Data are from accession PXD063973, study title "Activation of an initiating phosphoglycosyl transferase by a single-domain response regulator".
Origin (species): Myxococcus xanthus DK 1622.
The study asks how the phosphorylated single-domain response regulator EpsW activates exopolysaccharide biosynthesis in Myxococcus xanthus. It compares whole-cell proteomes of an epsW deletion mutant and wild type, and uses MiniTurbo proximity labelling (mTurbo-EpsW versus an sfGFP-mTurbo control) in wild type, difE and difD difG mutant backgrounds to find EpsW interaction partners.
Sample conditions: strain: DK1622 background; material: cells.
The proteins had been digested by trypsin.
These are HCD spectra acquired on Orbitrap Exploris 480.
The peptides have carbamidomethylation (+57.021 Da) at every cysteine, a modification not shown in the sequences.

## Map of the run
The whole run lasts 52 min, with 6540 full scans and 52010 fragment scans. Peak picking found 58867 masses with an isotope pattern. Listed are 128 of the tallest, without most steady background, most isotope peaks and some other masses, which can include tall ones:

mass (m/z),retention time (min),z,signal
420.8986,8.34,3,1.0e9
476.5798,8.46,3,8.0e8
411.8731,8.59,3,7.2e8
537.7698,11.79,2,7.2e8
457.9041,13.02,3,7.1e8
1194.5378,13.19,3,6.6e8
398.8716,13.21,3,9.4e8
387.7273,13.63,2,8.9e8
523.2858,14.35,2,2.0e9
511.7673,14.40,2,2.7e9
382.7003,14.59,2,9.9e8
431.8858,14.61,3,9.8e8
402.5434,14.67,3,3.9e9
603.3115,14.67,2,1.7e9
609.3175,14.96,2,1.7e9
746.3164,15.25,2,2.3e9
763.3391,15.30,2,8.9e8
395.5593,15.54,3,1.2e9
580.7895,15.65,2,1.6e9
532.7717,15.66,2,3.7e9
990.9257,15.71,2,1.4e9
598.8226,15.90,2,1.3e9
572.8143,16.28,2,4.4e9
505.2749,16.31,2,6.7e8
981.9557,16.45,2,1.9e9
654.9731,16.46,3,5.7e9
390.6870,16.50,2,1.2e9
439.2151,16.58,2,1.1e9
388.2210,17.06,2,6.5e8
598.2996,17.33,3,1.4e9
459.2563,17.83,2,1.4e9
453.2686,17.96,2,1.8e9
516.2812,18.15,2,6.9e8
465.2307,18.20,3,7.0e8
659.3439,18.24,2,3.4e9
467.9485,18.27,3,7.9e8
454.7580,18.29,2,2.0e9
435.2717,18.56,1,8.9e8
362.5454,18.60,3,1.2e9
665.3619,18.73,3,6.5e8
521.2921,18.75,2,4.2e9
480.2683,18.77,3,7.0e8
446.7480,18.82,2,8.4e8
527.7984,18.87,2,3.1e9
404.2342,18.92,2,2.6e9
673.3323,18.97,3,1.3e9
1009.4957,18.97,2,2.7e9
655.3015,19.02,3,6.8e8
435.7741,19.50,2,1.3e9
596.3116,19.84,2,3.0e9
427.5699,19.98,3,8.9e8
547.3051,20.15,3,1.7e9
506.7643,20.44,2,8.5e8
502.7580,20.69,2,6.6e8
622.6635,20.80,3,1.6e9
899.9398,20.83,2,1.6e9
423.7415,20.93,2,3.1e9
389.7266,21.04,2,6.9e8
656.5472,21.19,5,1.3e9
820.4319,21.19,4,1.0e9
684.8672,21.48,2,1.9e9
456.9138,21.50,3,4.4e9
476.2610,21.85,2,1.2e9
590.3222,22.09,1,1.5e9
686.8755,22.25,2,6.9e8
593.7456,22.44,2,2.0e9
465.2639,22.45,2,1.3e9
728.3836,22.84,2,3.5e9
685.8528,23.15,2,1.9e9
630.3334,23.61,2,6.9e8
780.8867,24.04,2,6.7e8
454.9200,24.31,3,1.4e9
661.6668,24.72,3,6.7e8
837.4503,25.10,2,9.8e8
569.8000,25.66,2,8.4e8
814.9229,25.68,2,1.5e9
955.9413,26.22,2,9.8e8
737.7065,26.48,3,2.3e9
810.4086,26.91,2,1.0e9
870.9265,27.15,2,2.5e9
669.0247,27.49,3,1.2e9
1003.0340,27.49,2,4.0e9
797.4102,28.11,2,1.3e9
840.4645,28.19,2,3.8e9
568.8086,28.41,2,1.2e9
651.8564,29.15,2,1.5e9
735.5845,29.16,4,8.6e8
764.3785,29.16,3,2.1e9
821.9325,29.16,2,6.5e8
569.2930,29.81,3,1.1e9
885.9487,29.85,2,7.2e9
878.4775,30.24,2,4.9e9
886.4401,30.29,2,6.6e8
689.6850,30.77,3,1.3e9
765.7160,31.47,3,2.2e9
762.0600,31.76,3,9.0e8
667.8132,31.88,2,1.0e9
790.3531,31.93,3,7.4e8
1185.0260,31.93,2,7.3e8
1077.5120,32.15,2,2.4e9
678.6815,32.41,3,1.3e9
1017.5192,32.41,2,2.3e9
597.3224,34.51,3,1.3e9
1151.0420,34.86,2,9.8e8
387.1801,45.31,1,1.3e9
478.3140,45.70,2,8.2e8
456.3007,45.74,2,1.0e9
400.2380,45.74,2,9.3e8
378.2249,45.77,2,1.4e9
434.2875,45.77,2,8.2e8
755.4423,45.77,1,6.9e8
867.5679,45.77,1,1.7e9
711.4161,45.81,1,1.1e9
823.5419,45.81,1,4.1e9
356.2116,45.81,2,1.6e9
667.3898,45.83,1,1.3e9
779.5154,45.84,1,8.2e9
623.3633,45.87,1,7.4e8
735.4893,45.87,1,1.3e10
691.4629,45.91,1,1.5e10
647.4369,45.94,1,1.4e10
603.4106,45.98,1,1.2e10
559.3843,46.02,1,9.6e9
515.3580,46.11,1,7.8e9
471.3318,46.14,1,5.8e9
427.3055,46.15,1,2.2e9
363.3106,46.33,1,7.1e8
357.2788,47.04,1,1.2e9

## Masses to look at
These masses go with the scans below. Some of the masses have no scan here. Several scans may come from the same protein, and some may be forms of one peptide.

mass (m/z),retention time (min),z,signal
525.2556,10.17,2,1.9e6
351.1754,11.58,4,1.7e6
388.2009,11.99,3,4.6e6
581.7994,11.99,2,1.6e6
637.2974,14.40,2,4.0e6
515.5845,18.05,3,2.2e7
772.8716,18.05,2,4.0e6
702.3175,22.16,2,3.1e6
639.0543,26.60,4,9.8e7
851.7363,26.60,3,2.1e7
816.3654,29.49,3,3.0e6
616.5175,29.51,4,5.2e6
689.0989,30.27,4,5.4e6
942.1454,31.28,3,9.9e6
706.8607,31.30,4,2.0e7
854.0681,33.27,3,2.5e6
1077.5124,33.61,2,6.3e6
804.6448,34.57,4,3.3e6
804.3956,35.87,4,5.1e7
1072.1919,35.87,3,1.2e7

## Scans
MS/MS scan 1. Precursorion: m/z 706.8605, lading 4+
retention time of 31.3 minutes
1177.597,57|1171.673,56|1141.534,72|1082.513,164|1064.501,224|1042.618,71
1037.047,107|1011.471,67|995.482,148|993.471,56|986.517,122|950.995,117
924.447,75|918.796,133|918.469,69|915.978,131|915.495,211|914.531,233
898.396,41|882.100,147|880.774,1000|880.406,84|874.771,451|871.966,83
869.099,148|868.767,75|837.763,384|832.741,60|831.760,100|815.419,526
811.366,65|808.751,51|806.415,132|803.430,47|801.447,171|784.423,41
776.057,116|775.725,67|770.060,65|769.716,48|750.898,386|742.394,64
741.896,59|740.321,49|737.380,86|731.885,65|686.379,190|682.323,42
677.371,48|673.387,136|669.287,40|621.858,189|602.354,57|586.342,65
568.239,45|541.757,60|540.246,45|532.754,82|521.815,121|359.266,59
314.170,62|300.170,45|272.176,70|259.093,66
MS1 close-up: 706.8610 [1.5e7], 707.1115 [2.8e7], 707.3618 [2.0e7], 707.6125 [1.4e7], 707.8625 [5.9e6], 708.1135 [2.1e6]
Annotation: 359.266: y3 +LVK | 602.354: y5 +NE | 673.387: y6 +A | 801.447: y7 +Q | 914.531: y8 +I | 1042.618: y9 +K | 521.815: y9++ | 1171.673: y10 +E | 586.342: y10++ | 621.858: y11++ +A | 686.379: y12++ +E | 750.898: y13++ +E | 815.419: y14++ +E | 871.966: y15++ +I | 915.495: y16++ +S | 950.995: y17++ +A | 986.517: y18++ +A | 1037.047: y19++ +T | 737.380: y20+++ +H | 775.725: y21+++ +D | 808.751: y22+++ +V | 837.763: y23+++ +S | 880.774: y24+++ +E | 918.469: y25+++ +L | 314.170: b3 +ALE | 924.447: b9 | 995.482: b10 +A | 1082.513: b11 +S | 541.757: b11++ | 784.423: y7-NH3 | 677.371: y12-H2O++ | 741.896: y13-H2O++ | 742.394: y13-NH3++ | 806.415: y14-H2O++ | 1064.501: b11-H2O | 532.754: b11-H2O++ | 1177.597: b12-H2O | 259.093: EE internal | 776.057: y21+++ 13C | 918.796: y25+++ 13C
Leading candidate: ALESVDHTAASIEEEAEKIQANELVK
How sure: 99%
Close rivals: nothing close
Source protein: PspA/IM30 family protein (MXAN_5703, Q1D0I2)

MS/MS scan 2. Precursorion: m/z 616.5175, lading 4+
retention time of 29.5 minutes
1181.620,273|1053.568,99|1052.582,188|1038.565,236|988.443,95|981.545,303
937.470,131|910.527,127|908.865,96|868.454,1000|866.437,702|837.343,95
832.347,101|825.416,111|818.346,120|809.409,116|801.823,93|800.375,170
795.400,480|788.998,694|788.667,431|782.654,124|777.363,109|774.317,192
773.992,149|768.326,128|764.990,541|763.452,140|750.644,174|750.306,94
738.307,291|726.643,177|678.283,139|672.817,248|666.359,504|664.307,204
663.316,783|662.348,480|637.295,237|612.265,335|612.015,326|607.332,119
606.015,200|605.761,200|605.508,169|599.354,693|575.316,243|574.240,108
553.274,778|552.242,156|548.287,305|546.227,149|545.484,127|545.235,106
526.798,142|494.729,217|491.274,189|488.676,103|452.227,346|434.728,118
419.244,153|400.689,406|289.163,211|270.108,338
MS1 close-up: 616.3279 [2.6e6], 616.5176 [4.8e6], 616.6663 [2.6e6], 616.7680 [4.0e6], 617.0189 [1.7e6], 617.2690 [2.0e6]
Annotation: 419.244: y3 +MLR | 548.287: y4 +E | 663.316: y5 +D | 800.375: y6 +H | 400.689: y6++ | 988.443: y8 +ST | 494.729: y8++ | 552.242: y9++ +D | 637.295: y11++ +GI | 672.817: y12++ +A | 726.643: y19+++ | 545.235: y19++++ | 764.990: y20+++ +D | 788.667: y21+++ +A | 664.307: y12-NH3++ | 612.015: p-H2O++++ | 612.265: p-NH3++++ | 545.484: y19++++ 13C | 788.998: y21+++ 13C
Leading candidate: VADTMESFTVAGIDSTHDEMLR with a calcium ion in place of two protons (+37.947 Da); the site is not settled
How sure: 90%
Close rivals: nothing close
Source protein: PspA/IM30 family protein (MXAN_5703, Q1D0I2)

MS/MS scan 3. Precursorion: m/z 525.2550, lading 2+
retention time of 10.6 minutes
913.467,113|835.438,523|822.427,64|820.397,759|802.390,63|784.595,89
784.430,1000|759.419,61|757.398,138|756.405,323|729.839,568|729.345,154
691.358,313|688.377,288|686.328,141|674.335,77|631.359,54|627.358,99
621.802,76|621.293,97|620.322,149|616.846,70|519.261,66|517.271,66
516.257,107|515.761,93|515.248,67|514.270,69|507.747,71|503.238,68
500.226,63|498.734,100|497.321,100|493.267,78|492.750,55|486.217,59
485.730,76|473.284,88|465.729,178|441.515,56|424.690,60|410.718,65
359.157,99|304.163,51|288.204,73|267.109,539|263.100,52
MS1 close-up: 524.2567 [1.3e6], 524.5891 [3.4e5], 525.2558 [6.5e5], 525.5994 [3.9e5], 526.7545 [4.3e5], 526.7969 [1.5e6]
Annotation: 288.204: y2 +IR | 473.284: y4 +NA | 620.322: y5 +M(ox) | 691.358: y6 +A | 820.397: y7 +E | 359.157: b3 +TQE | 627.358: y6-CH4SO | 674.335: y6-NH3 | 756.405: y7-CH4SO | 802.390: y7-H2O | 465.729: y8-H2O++ | 516.257: p-H2O++
Leading candidate: TQEAM(ox)NAIR
How sure: 99%
Close rivals: nothing close
Source protein: PspA/IM30 family protein (MXAN_5703, Q1D0I2)

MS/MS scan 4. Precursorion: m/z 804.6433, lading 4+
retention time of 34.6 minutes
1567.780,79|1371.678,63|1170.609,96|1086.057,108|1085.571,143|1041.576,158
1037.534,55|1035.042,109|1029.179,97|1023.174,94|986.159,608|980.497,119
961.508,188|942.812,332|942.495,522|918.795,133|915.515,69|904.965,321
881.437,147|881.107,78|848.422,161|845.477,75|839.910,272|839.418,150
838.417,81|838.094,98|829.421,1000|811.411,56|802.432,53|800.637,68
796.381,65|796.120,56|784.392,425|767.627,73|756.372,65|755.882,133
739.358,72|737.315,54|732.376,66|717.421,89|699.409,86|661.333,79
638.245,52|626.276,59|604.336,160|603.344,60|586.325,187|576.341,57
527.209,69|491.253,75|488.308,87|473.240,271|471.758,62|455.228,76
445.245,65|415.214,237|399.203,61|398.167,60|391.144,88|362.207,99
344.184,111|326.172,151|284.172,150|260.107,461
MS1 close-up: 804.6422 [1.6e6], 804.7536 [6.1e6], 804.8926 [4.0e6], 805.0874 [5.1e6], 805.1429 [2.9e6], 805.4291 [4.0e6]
Annotation: 488.308: y4 | 603.344: y5 +N(deam) | 802.432: y7 +QA | 915.515: y8 +I | 1037.534: y19++ | 838.094: y23+++ | 881.107: y24+++ +E | 918.795: y25+++ +L | 986.159: y27+++ +MA | 260.107: b2 +MQ | 391.144: b3 +M | 942.495: y17-H2O++ | 881.437: y24+++ 13C
Leading candidate: MQMALESVDHTAASIEEEAEKIQAN(deam)ELVK
How sure: 85%
Close rivals: nothing close
Source protein: PspA/IM30 family protein (MXAN_5703, Q1D0I2)

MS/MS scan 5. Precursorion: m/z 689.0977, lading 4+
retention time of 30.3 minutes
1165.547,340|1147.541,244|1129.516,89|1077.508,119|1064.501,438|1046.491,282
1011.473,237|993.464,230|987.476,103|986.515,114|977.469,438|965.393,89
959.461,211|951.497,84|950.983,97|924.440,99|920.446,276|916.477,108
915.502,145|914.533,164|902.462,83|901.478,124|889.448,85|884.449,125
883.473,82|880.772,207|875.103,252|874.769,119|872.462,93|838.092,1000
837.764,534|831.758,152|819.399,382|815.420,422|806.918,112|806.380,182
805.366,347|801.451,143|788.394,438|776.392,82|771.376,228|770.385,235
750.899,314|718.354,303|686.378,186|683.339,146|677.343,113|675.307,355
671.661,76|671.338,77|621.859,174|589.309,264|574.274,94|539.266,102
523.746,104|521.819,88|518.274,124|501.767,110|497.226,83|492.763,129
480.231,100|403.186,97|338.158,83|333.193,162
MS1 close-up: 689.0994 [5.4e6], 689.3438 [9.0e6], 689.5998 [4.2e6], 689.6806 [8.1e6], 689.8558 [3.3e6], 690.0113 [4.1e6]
Relative to scan 1, this peptide measures about 71.05 Da lighter. Recurring here: scan 1's y11++, y12++, y13++, y14++, y17++, y18++, y23+++ and y24+++. Moved by the same mass: that scan's b10 to 924.440 (b9 here), b11 to 1011.473 (b10 here).
Annotation: 801.451: y7 | 914.533: y8 +I | 521.819: y9++ +K | 621.859: y11++ +AE | 686.378: y12++ +E | 750.899: y13++ +E | 815.420: y14++ +E | 950.983: y17++ +ASI | 986.515: y18++ +A | 837.764: y23+++ | 880.772: y24+++ +E | 924.440: b9 | 1011.473: b10 +S | 920.446: b17++ | 806.918: y14-NH3++ | 993.464: b10-H2O | 838.092: y23+++ 13C
Leading candidate: LESVDHTAASIEEEAEKIQANELVK
How sure: 90%
Close rivals: nothing close
Source protein: PspA/IM30 family protein (MXAN_5703, Q1D0I2)

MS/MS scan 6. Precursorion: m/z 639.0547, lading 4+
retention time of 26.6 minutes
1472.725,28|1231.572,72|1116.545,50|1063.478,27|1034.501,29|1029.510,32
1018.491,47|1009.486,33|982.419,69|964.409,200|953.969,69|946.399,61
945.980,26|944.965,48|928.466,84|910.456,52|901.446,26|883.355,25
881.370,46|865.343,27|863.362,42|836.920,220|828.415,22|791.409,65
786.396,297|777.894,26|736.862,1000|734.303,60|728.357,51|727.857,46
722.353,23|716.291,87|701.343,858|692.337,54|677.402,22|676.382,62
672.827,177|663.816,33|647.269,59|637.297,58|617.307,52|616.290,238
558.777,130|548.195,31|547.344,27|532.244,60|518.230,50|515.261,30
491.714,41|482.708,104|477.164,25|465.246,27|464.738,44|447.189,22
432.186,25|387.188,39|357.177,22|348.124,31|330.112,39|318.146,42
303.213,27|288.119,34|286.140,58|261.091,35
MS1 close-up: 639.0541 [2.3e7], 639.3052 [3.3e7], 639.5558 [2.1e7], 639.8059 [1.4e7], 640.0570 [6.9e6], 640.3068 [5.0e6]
Annotation: 303.213: y2 +RK | 547.344: y4 +ML | 676.382: y5 +E | 791.409: y6 +D | 928.466: y7 +H | 464.738: y7++ | 1029.510: y8 +T | 515.261: y8++ | 1116.545: y9 +S | 558.777: y9++ | 1231.572: y10 +D | 616.290: y10++ | 672.827: y11++ +I | 701.343: y12++ +G | 1472.725: y13 +A | 736.862: y13++ | 786.396: y14++ +V | 836.920: y15++ +T | 910.456: y16++ +F | 953.969: y17++ +S | 1018.491: y18++ +E | 286.140: b3 +VAD | 387.188: b4 +T | 518.230: b5 +M | 647.269: b6 +E | 734.303: b7 +S | 881.370: b8 +F | 982.419: b9 +T | 692.337: y12-H2O++ | 727.857: y13-H2O++ | 828.415: y15-NH3++ | 901.446: y16-H2O++ | 944.965: y17-H2O++ | 1009.486: y18-H2O++ | 716.291: b7-H2O | 863.362: b8-H2O | 964.409: b9-H2O | 1063.478: b10-H2O | 261.091: ME internal | 288.119: ADT internal | 330.112: DTM-H2O internal | 348.124: DTM internal | 357.177: AGID internal | 477.164: DTME internal | 728.357: y13-H2O++ 13C
Leading candidate: VADTMESFTVAGIDSTHDEMLRK
How sure: 99%
Close rivals: nothing close
Source protein: PspA/IM30 family protein (MXAN_5703, Q1D0I2)

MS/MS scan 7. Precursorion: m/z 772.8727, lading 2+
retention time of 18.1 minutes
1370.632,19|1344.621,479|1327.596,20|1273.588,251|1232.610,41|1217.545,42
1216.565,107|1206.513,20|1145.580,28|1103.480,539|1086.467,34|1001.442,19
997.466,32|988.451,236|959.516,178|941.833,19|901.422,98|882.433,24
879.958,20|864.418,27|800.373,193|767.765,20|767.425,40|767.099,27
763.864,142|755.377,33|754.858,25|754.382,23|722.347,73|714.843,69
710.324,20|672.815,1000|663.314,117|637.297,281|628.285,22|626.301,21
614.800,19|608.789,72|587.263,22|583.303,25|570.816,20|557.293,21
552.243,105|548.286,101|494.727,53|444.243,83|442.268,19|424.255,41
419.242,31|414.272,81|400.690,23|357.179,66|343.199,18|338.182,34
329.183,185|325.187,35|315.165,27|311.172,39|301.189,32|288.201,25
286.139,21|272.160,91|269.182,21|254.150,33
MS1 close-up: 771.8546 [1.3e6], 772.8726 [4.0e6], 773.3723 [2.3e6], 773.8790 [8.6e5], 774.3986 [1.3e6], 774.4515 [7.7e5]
Compared with scan 2, the neutral mass is about 918.31 Da lighter. The peaks in common include that scan's y4, y5, y6, y8, y8++, y9++, y11++ and y12++.
Annotation: 288.201: y2 +LR | 419.242: y3 +M | 548.286: y4 +E | 663.314: y5 +D | 800.373: y6 +H | 901.422: y7 +T | 988.451: y8 +S | 494.727: y8++ | 1103.480: y9 +D | 552.243: y9++ | 1216.565: y10 +I | 608.789: y10++ | 1273.588: y11 +G | 637.297: y11++ | 1344.621: y12 +A | 672.815: y12++ | 722.347: y13++ +V | 272.160: b3 +TVA | 329.183: b4 +G | 442.268: b5 +I | 557.293: b6 +D | 882.433: b9 +STH | 997.466: b10 +D | 1370.632: b13 +EML | 628.285: y11-H2O++ | 1327.596: y12-NH3 | 254.150: b3-H2O | 311.172: b4-H2O | 424.255: b5-H2O | 864.418: b9-H2O | 301.189: a4 | 414.272: a5 | 763.864: p-H2O++ | 286.139: GID internal | 357.179: AGID internal
Leading candidate: TVAGIDSTHDEMLR
How sure: 99%
Close rivals: nothing close
Source protein: PspA/IM30 family protein (MXAN_5703, Q1D0I2)

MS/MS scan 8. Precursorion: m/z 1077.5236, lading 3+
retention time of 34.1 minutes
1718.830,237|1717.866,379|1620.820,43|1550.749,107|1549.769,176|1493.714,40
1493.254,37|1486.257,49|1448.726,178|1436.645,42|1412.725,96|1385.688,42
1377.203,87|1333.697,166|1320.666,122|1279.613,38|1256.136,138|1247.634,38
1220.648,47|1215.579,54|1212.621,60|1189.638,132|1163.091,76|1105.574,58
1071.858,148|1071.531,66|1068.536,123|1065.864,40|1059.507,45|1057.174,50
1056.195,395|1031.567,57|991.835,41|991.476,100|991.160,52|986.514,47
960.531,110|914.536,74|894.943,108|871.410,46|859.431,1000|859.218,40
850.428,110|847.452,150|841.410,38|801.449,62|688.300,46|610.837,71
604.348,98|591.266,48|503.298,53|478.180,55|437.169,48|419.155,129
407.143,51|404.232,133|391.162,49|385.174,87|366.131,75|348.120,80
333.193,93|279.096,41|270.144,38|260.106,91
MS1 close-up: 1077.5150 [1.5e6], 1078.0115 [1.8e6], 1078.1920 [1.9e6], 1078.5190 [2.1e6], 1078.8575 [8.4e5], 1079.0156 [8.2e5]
Compared with scan 1, this peptide measures about 406.14 Da heavier. Shared peaks include scan 1's y7, y8 and y18++.
Annotation: 801.449: y7 | 914.536: y8 +I | 986.514: y18++ | 1105.574: y20++ +HT | 1163.091: y21++ +D | 1212.621: y22++ +V | 1256.136: y23++ +S | 1320.666: y24++ +E | 1377.203: y25++ +L | 1412.725: y26++ +A | 1486.257: y27++ +M(ox) | 991.160: y27+++ | 260.106: b2 +MQ | 407.143: b3 +M(ox) | 478.180: b4 +A | 591.266: b5 +L | 1215.579: b22++ | 1279.613: b23++ +Q | 1436.645: b26++ +ANE | 1247.634: y23-NH3++ | 1056.195: p-CH4SO+++ | 1071.531: p-H2O+++ | 1071.858: p-NH3+++
Leading candidate: MQM(ox)ALESVDHTAASIEEEAEKIQANELVK
How sure: 90%
Close rivals: nothing close
Source protein: PspA/IM30 family protein (MXAN_5703, Q1D0I2)
Probably mixed in: YDSAPATDGSGTALGWTVAWK, charge 2, m/z 1077.51; its peaks: 333.193: y2 | 366.131: b3 | 404.232: y3 | 437.169: b4 | 503.298: y4 | 604.348: y5 | 847.452: y7 | 960.531: y8 | 1031.567: y9 | 1189.638: y11 | 1333.697: y13 | 1448.726: y14 | 1549.769: y15 | 1717.866: y17

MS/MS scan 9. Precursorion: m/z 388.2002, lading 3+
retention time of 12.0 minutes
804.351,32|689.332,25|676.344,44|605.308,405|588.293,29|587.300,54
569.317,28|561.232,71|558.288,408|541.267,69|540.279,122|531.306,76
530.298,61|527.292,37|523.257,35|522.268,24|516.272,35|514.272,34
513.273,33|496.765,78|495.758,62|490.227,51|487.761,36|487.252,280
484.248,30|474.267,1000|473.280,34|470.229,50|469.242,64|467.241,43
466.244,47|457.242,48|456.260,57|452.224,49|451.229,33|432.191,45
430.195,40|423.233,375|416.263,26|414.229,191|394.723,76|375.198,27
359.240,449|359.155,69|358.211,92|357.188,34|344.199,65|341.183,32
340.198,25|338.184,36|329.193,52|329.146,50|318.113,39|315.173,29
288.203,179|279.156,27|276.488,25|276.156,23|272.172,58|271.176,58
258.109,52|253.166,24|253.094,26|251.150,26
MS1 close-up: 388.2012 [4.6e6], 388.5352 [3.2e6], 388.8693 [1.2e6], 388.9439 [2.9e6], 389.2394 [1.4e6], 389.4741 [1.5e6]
Annotation: 288.203: y2 +IR | 359.240: y3 +A | 474.267: y4 +N(deam) | 605.308: y5 +M | 676.344: y6 +A | 358.211: b3 +KTQ | 487.252: b4 +E | 558.288: b5 +A | 689.332: b6 +M | 804.351: b7 +N(deam) | 271.176: y2-NH3 | 456.260: y4-H2O | 457.242: y4-NH3 | 340.198: b3-H2O | 341.183: b3-NH3 | 469.242: b4-H2O | 470.229: b4-NH3 | 540.279: b5-H2O | 541.267: b5-NH3 | 258.109: QE internal | 318.113: AMN(deam) internal | 329.146: QEA internal | 359.155: TQE internal | 430.195: TQEA internal
Leading candidate: KTQEAMN(deam)AIR
How sure: 99%
Close rivals: nothing close
Source protein: PspA/IM30 family protein (MXAN_5703, Q1D0I2)

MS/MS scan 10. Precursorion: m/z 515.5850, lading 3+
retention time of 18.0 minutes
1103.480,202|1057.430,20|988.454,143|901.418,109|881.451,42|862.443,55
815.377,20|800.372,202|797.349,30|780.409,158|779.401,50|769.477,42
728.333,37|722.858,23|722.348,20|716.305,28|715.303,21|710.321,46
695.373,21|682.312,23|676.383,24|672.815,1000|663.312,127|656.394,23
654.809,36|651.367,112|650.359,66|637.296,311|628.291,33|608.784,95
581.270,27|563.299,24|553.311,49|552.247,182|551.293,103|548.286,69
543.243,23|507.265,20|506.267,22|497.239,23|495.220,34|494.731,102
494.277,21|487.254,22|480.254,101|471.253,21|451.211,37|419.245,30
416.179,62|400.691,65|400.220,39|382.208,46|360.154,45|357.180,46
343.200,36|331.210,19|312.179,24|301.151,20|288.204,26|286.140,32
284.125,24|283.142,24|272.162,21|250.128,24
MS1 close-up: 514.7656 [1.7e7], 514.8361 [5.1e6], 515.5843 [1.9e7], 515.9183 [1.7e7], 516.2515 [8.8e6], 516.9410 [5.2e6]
Same neutral mass as scan 7, at another charge and at about the same time. The peaks in common include scan 7's y8, y8++, y9, y9++, y10++, y11++, y12++ and y13++.
Annotation: 288.204: y2 +LR | 419.245: y3 +M | 548.286: y4 +E | 663.312: y5 +D | 800.372: y6 +H | 400.691: y6++ | 901.418: y7 +T | 451.211: y7++ | 988.454: y8 +S | 494.731: y8++ | 1103.480: y9 +D | 552.247: y9++ | 608.784: y10++ +I | 637.296: y11++ +G | 672.815: y12++ +A | 722.348: y13++ +V | 272.162: b3 +TVA | 543.243: y9-H2O++ | 628.291: y11-H2O++ | 286.140: GID internal | 357.180: AGID internal
Leading candidate: TVAGIDSTHDEMLR
How sure: 99%
Close rivals: nothing close
Source protein: PspA/IM30 family protein (MXAN_5703, Q1D0I2)

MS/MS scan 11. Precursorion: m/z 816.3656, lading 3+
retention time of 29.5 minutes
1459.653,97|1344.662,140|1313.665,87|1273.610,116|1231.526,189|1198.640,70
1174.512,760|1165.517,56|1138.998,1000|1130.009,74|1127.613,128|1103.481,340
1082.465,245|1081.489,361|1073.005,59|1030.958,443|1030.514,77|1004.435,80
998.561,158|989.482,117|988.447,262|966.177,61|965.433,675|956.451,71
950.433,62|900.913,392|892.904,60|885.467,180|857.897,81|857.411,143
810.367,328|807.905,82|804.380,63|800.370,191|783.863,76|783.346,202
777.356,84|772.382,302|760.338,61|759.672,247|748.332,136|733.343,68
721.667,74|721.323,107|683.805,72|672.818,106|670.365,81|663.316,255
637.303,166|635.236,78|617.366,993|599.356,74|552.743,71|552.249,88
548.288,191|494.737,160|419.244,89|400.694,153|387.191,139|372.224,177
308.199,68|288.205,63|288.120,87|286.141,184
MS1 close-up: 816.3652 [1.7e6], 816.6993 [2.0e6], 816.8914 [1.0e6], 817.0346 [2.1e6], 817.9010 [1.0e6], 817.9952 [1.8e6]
Annotation: -
Leading candidate: unknown

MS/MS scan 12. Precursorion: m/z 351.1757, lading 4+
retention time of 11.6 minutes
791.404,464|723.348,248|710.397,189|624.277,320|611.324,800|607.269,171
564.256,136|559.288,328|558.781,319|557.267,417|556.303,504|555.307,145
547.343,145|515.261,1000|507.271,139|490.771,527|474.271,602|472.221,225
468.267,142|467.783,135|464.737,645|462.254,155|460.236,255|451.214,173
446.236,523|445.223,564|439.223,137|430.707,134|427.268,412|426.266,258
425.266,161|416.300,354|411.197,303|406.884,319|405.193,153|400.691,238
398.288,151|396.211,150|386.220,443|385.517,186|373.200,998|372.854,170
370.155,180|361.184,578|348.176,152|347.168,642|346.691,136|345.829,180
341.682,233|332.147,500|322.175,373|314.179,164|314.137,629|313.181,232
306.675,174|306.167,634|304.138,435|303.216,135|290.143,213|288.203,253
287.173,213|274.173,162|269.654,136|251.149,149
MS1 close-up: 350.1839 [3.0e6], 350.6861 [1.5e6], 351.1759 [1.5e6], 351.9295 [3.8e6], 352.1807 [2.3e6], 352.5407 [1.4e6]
Compared with scan 6, this peptide measures about 1151.52 Da lighter. The peaks in common include scan 6's y2, y4, y6, y7++, y8++ and y9++.
Annotation: 303.216: y2 +RK | 416.300: y3 +L | 547.343: y4 +M | 274.173: y4++ | 791.404: y6 +DE | 396.211: y6++ | 464.737: y7++ +H | 515.261: y8++ +T | 558.781: y9++ +S | 372.854: y9+++ | 411.197: y10+++ +D | 398.288: y3-H2O | 559.288: y9++ 13C
Leading candidate: GIDSTHDEMLRK
How sure: 99%
Close rivals: nothing close
Source protein: PspA/IM30 family protein (MXAN_5703, Q1D0I2)

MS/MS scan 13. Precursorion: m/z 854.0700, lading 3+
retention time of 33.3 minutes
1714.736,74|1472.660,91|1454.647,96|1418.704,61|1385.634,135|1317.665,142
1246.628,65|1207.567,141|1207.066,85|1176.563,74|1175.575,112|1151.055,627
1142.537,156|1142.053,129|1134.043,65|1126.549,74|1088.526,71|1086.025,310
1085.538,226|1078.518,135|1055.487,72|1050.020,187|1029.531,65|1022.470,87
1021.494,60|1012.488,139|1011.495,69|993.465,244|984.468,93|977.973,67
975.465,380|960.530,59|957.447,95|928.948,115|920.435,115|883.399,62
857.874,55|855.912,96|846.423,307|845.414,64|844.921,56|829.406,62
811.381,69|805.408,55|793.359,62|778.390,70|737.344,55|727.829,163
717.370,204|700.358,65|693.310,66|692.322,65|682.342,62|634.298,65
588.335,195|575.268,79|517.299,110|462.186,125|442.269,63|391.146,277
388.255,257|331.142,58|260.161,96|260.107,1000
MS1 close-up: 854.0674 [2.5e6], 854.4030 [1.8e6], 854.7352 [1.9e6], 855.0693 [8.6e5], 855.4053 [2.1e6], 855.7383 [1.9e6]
Against scan 4, this peptide measures about 655.36 Da lighter. Shared peaks include scan 4's b2 and b3. Moved by the same mass: scan 4's y8 to 260.161 (y2 here).
Annotation: 260.161: y2 +IQ | 388.255: y3 +K | 517.299: y4 +E | 588.335: y5 +A | 717.370: y6 +E | 846.423: y7 +E | 975.465: y8 +E | 1088.526: y9 +I | 1175.575: y10 +S | 1246.628: y11 +A | 1317.665: y12 +A | 1418.704: y13 +T | 778.390: y14++ +H | 928.948: y17++ +SVD | 993.465: y18++ +E | 1050.020: y19++ +L | 1085.538: y20++ +A | 1151.055: y21++ +M | 260.107: b2 +MQ | 391.146: b3 +M | 462.186: b4 +A | 575.268: b5 +L | 1385.634: b13 | 693.310: b13++ | 1472.660: b14 +S | 793.359: b15++ +I | 1022.470: b19++ | 1207.567: b22++ +EKI | 700.358: y6-NH3 | 829.406: y7-NH3 | 957.447: y8-H2O | 920.435: y17-NH3++ | 984.468: y18-H2O++ | 1142.053: y21-H2O++ | 1142.537: y21-NH3++ | 1454.647: b14-H2O | 727.829: b14-H2O++ | 331.142: QMA internal | 442.269: AEKI internal
Leading candidate: MQMALESVDHTAASIEEEAEKIQ
How sure: 99%
Close rivals: nothing close
Source protein: PspA/IM30 family protein (MXAN_5703, Q1D0I2)

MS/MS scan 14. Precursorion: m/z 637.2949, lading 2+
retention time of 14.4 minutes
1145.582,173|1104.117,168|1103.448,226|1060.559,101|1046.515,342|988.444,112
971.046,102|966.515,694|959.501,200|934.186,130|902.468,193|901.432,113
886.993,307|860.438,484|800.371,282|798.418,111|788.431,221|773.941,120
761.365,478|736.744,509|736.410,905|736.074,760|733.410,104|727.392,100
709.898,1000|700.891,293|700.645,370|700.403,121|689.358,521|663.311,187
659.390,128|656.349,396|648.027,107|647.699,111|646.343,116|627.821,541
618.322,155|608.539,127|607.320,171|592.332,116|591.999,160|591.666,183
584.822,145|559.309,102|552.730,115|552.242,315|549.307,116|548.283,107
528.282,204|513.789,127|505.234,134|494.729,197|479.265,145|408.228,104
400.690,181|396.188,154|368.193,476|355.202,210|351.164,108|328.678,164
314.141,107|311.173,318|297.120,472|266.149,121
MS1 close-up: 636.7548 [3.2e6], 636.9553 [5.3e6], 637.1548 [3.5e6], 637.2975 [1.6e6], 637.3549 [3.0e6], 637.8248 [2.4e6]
Relative to scan 12, this peptide measures about 128.10 Da lighter. Moved by the same mass, divided by the ion's charge: scan 12's y6 to 663.311 (y5 here), y7++ to 400.690 (y6++ here), y9++ to 494.729 (y8++ here).
Annotation: 548.283: y4 | 663.311: y5 +D | 800.371: y6 +H | 400.690: y6++ | 988.444: y8 +ST | 494.729: y8++ | 552.242: y9++ +D
Leading candidate: GIDSTHDEMLR
How sure: 85%
Close rivals: nothing close
Source protein: PspA/IM30 family protein (MXAN_5703, Q1D0I2)

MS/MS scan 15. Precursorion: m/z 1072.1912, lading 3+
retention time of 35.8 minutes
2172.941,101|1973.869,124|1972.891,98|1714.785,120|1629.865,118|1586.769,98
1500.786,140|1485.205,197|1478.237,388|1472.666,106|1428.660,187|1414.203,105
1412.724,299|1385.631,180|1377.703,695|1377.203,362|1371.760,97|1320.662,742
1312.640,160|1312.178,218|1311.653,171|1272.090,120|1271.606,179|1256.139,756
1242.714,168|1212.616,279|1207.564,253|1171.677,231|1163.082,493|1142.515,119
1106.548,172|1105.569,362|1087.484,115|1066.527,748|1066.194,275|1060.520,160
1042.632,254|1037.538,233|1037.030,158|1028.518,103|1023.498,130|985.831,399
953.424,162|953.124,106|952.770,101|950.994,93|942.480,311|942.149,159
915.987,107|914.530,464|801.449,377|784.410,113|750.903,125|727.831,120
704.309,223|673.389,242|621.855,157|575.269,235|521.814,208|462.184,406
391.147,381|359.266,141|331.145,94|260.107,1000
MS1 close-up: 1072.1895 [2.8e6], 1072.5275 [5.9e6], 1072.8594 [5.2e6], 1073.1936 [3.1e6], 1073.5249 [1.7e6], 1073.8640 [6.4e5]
Against scan 4, this peptide measures about 0.99 Da lighter. Recurring here: that scan's b2 and b3. Shifted by that mass, divided by the ion's charge: that scan's y7 to 801.449, y8 to 914.530, y19++ to 1037.030, y27+++ to 985.831.
Annotation: 359.266: y3 +LVK | 673.389: y6 +ANE | 801.449: y7 +Q | 914.530: y8 +I | 1042.632: y9 +K | 521.814: y9++ | 1171.677: y10 +E | 1242.714: y11 +A | 621.855: y11++ | 1371.760: y12 +E | 1500.786: y13 +E | 750.903: y13++ | 1629.865: y14 +E | 950.994: y17++ +ASI | 1037.030: y19++ +TA | 1105.569: y20++ +H | 1163.082: y21++ +D | 1212.616: y22++ +V | 1256.139: y23++ +S | 1320.662: y24++ +E | 1377.203: y25++ +L | 1412.724: y26++ +A | 942.149: y26+++ | 1478.237: y27++ +M | 985.831: y27+++ | 260.107: b2 +MQ | 391.147: b3 +M | 462.184: b4 +A | 575.269: b5 +L | 704.309: b6 +E | 1142.515: b10 | 1385.631: b13 +TAA | 1472.666: b14 +S | 1714.785: b16 +IE | 1972.891: b18 +EE | 2172.941: b20 +AE | 1207.564: b22++ +KI | 1271.606: b23++ +Q | 1428.660: b26++ +ANE | 1485.205: b27++ +L | 784.410: y7-NH3 | 942.480: y17-NH3++ | 1028.518: y19-NH3++ | 1311.653: y24-H2O++ | 727.831: b14-H2O++ | 1066.194: p-H2O+++ | 1066.527: p-NH3+++ | 331.145: QMA internal | 1037.538: y19++ 13C | 1377.703: y25++ 13C
Leading candidate: MQMALESVDHTAASIEEEAEKIQANELVK
How sure: 99%
Close rivals: nothing close
Source protein: PspA/IM30 family protein (MXAN_5703, Q1D0I2)

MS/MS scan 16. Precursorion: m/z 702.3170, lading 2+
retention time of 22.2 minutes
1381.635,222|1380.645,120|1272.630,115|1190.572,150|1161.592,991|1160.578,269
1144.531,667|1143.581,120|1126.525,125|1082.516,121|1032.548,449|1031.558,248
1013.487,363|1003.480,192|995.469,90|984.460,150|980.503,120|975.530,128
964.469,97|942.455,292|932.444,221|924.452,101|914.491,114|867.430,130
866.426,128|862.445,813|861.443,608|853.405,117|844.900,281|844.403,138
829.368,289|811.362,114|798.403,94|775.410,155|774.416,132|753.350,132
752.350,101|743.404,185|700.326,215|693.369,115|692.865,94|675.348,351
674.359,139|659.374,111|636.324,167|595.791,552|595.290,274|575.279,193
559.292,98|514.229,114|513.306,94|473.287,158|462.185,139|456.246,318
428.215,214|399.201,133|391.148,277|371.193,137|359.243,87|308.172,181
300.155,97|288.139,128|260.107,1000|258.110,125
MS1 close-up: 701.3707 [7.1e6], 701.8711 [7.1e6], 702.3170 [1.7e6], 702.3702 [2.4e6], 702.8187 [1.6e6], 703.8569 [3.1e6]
Relative to scan 13, the neutral mass is about 1156.57 Da lighter. The peaks in common include that scan's b2, b3 and b4.
Annotation: 399.201: y4 | 514.229: y5 +D | 700.326: y7 +SV | 829.368: y8 +E | 942.455: y9 +L | 1013.487: y10 +A | 1144.531: y11 +M | 260.107: b2 +MQ | 391.148: b3 +M | 462.185: b4 +A | 595.290: y6-H2O | 811.362: y8-H2O | 924.452: y9-H2O | 995.469: y10-H2O | 1126.525: y11-H2O
Leading candidate: MQMALESVDHTAA
How sure: 99%
Close rivals: nothing close
Source protein: PspA/IM30 family protein (MXAN_5703, Q1D0I2)

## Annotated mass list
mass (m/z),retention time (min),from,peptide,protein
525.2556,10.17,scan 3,TQEAM(ox)NAIR,PspA/IM30 family protein (Q1D0I2)
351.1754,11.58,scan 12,GIDSTHDEMLRK,PspA/IM30 family protein (Q1D0I2)
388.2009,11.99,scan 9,KTQEAMN(deam)AIR,PspA/IM30 family protein (Q1D0I2)
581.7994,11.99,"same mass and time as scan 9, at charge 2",KTQEAMN(deam)AIR,PspA/IM30 family protein (Q1D0I2)
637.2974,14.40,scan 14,GIDSTHDEMLR,PspA/IM30 family protein (Q1D0I2)
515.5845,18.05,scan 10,TVAGIDSTHDEMLR,PspA/IM30 family protein (Q1D0I2)
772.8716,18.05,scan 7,TVAGIDSTHDEMLR,PspA/IM30 family protein (Q1D0I2)
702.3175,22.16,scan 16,MQMALESVDHTAA,PspA/IM30 family protein (Q1D0I2)
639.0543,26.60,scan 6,VADTMESFTVAGIDSTHDEMLRK,PspA/IM30 family protein (Q1D0I2)
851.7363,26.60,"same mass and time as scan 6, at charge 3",VADTMESFTVAGIDSTHDEMLRK,PspA/IM30 family protein (Q1D0I2)
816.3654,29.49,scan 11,not assigned,-
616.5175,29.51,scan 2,"VADTMESFTVAGIDSTHDEMLR plus a calcium ion in place of two protons (+37.947 Da), site not determined",PspA/IM30 family protein (Q1D0I2)
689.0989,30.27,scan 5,LESVDHTAASIEEEAEKIQANELVK,PspA/IM30 family protein (Q1D0I2)
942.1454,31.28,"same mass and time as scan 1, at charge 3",ALESVDHTAASIEEEAEKIQANELVK,PspA/IM30 family protein (Q1D0I2)
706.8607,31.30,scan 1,ALESVDHTAASIEEEAEKIQANELVK,PspA/IM30 family protein (Q1D0I2)
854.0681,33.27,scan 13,MQMALESVDHTAASIEEEAEKIQ,PspA/IM30 family protein (Q1D0I2)
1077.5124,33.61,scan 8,MQM(ox)ALESVDHTAASIEEEAEKIQANELVK,PspA/IM30 family protein (Q1D0I2)
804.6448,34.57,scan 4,MQMALESVDHTAASIEEEAEKIQAN(deam)ELVK,PspA/IM30 family protein (Q1D0I2)
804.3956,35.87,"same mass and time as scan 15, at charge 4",MQMALESVDHTAASIEEEAEKIQANELVK,PspA/IM30 family protein (Q1D0I2)
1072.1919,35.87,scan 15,MQMALESVDHTAASIEEEAEKIQANELVK,PspA/IM30 family protein (Q1D0I2)

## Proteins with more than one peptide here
- Scans 1, 2, 3, 4, 5, 6, 7, 8, 9, 10, 12, 13, 14, 15 and 16: 12 peptides of PspA/IM30 family protein (MXAN_5703, Q1D0I2). These scans cover residues 130-139, 150-172 and 184-212 of its 245 residues.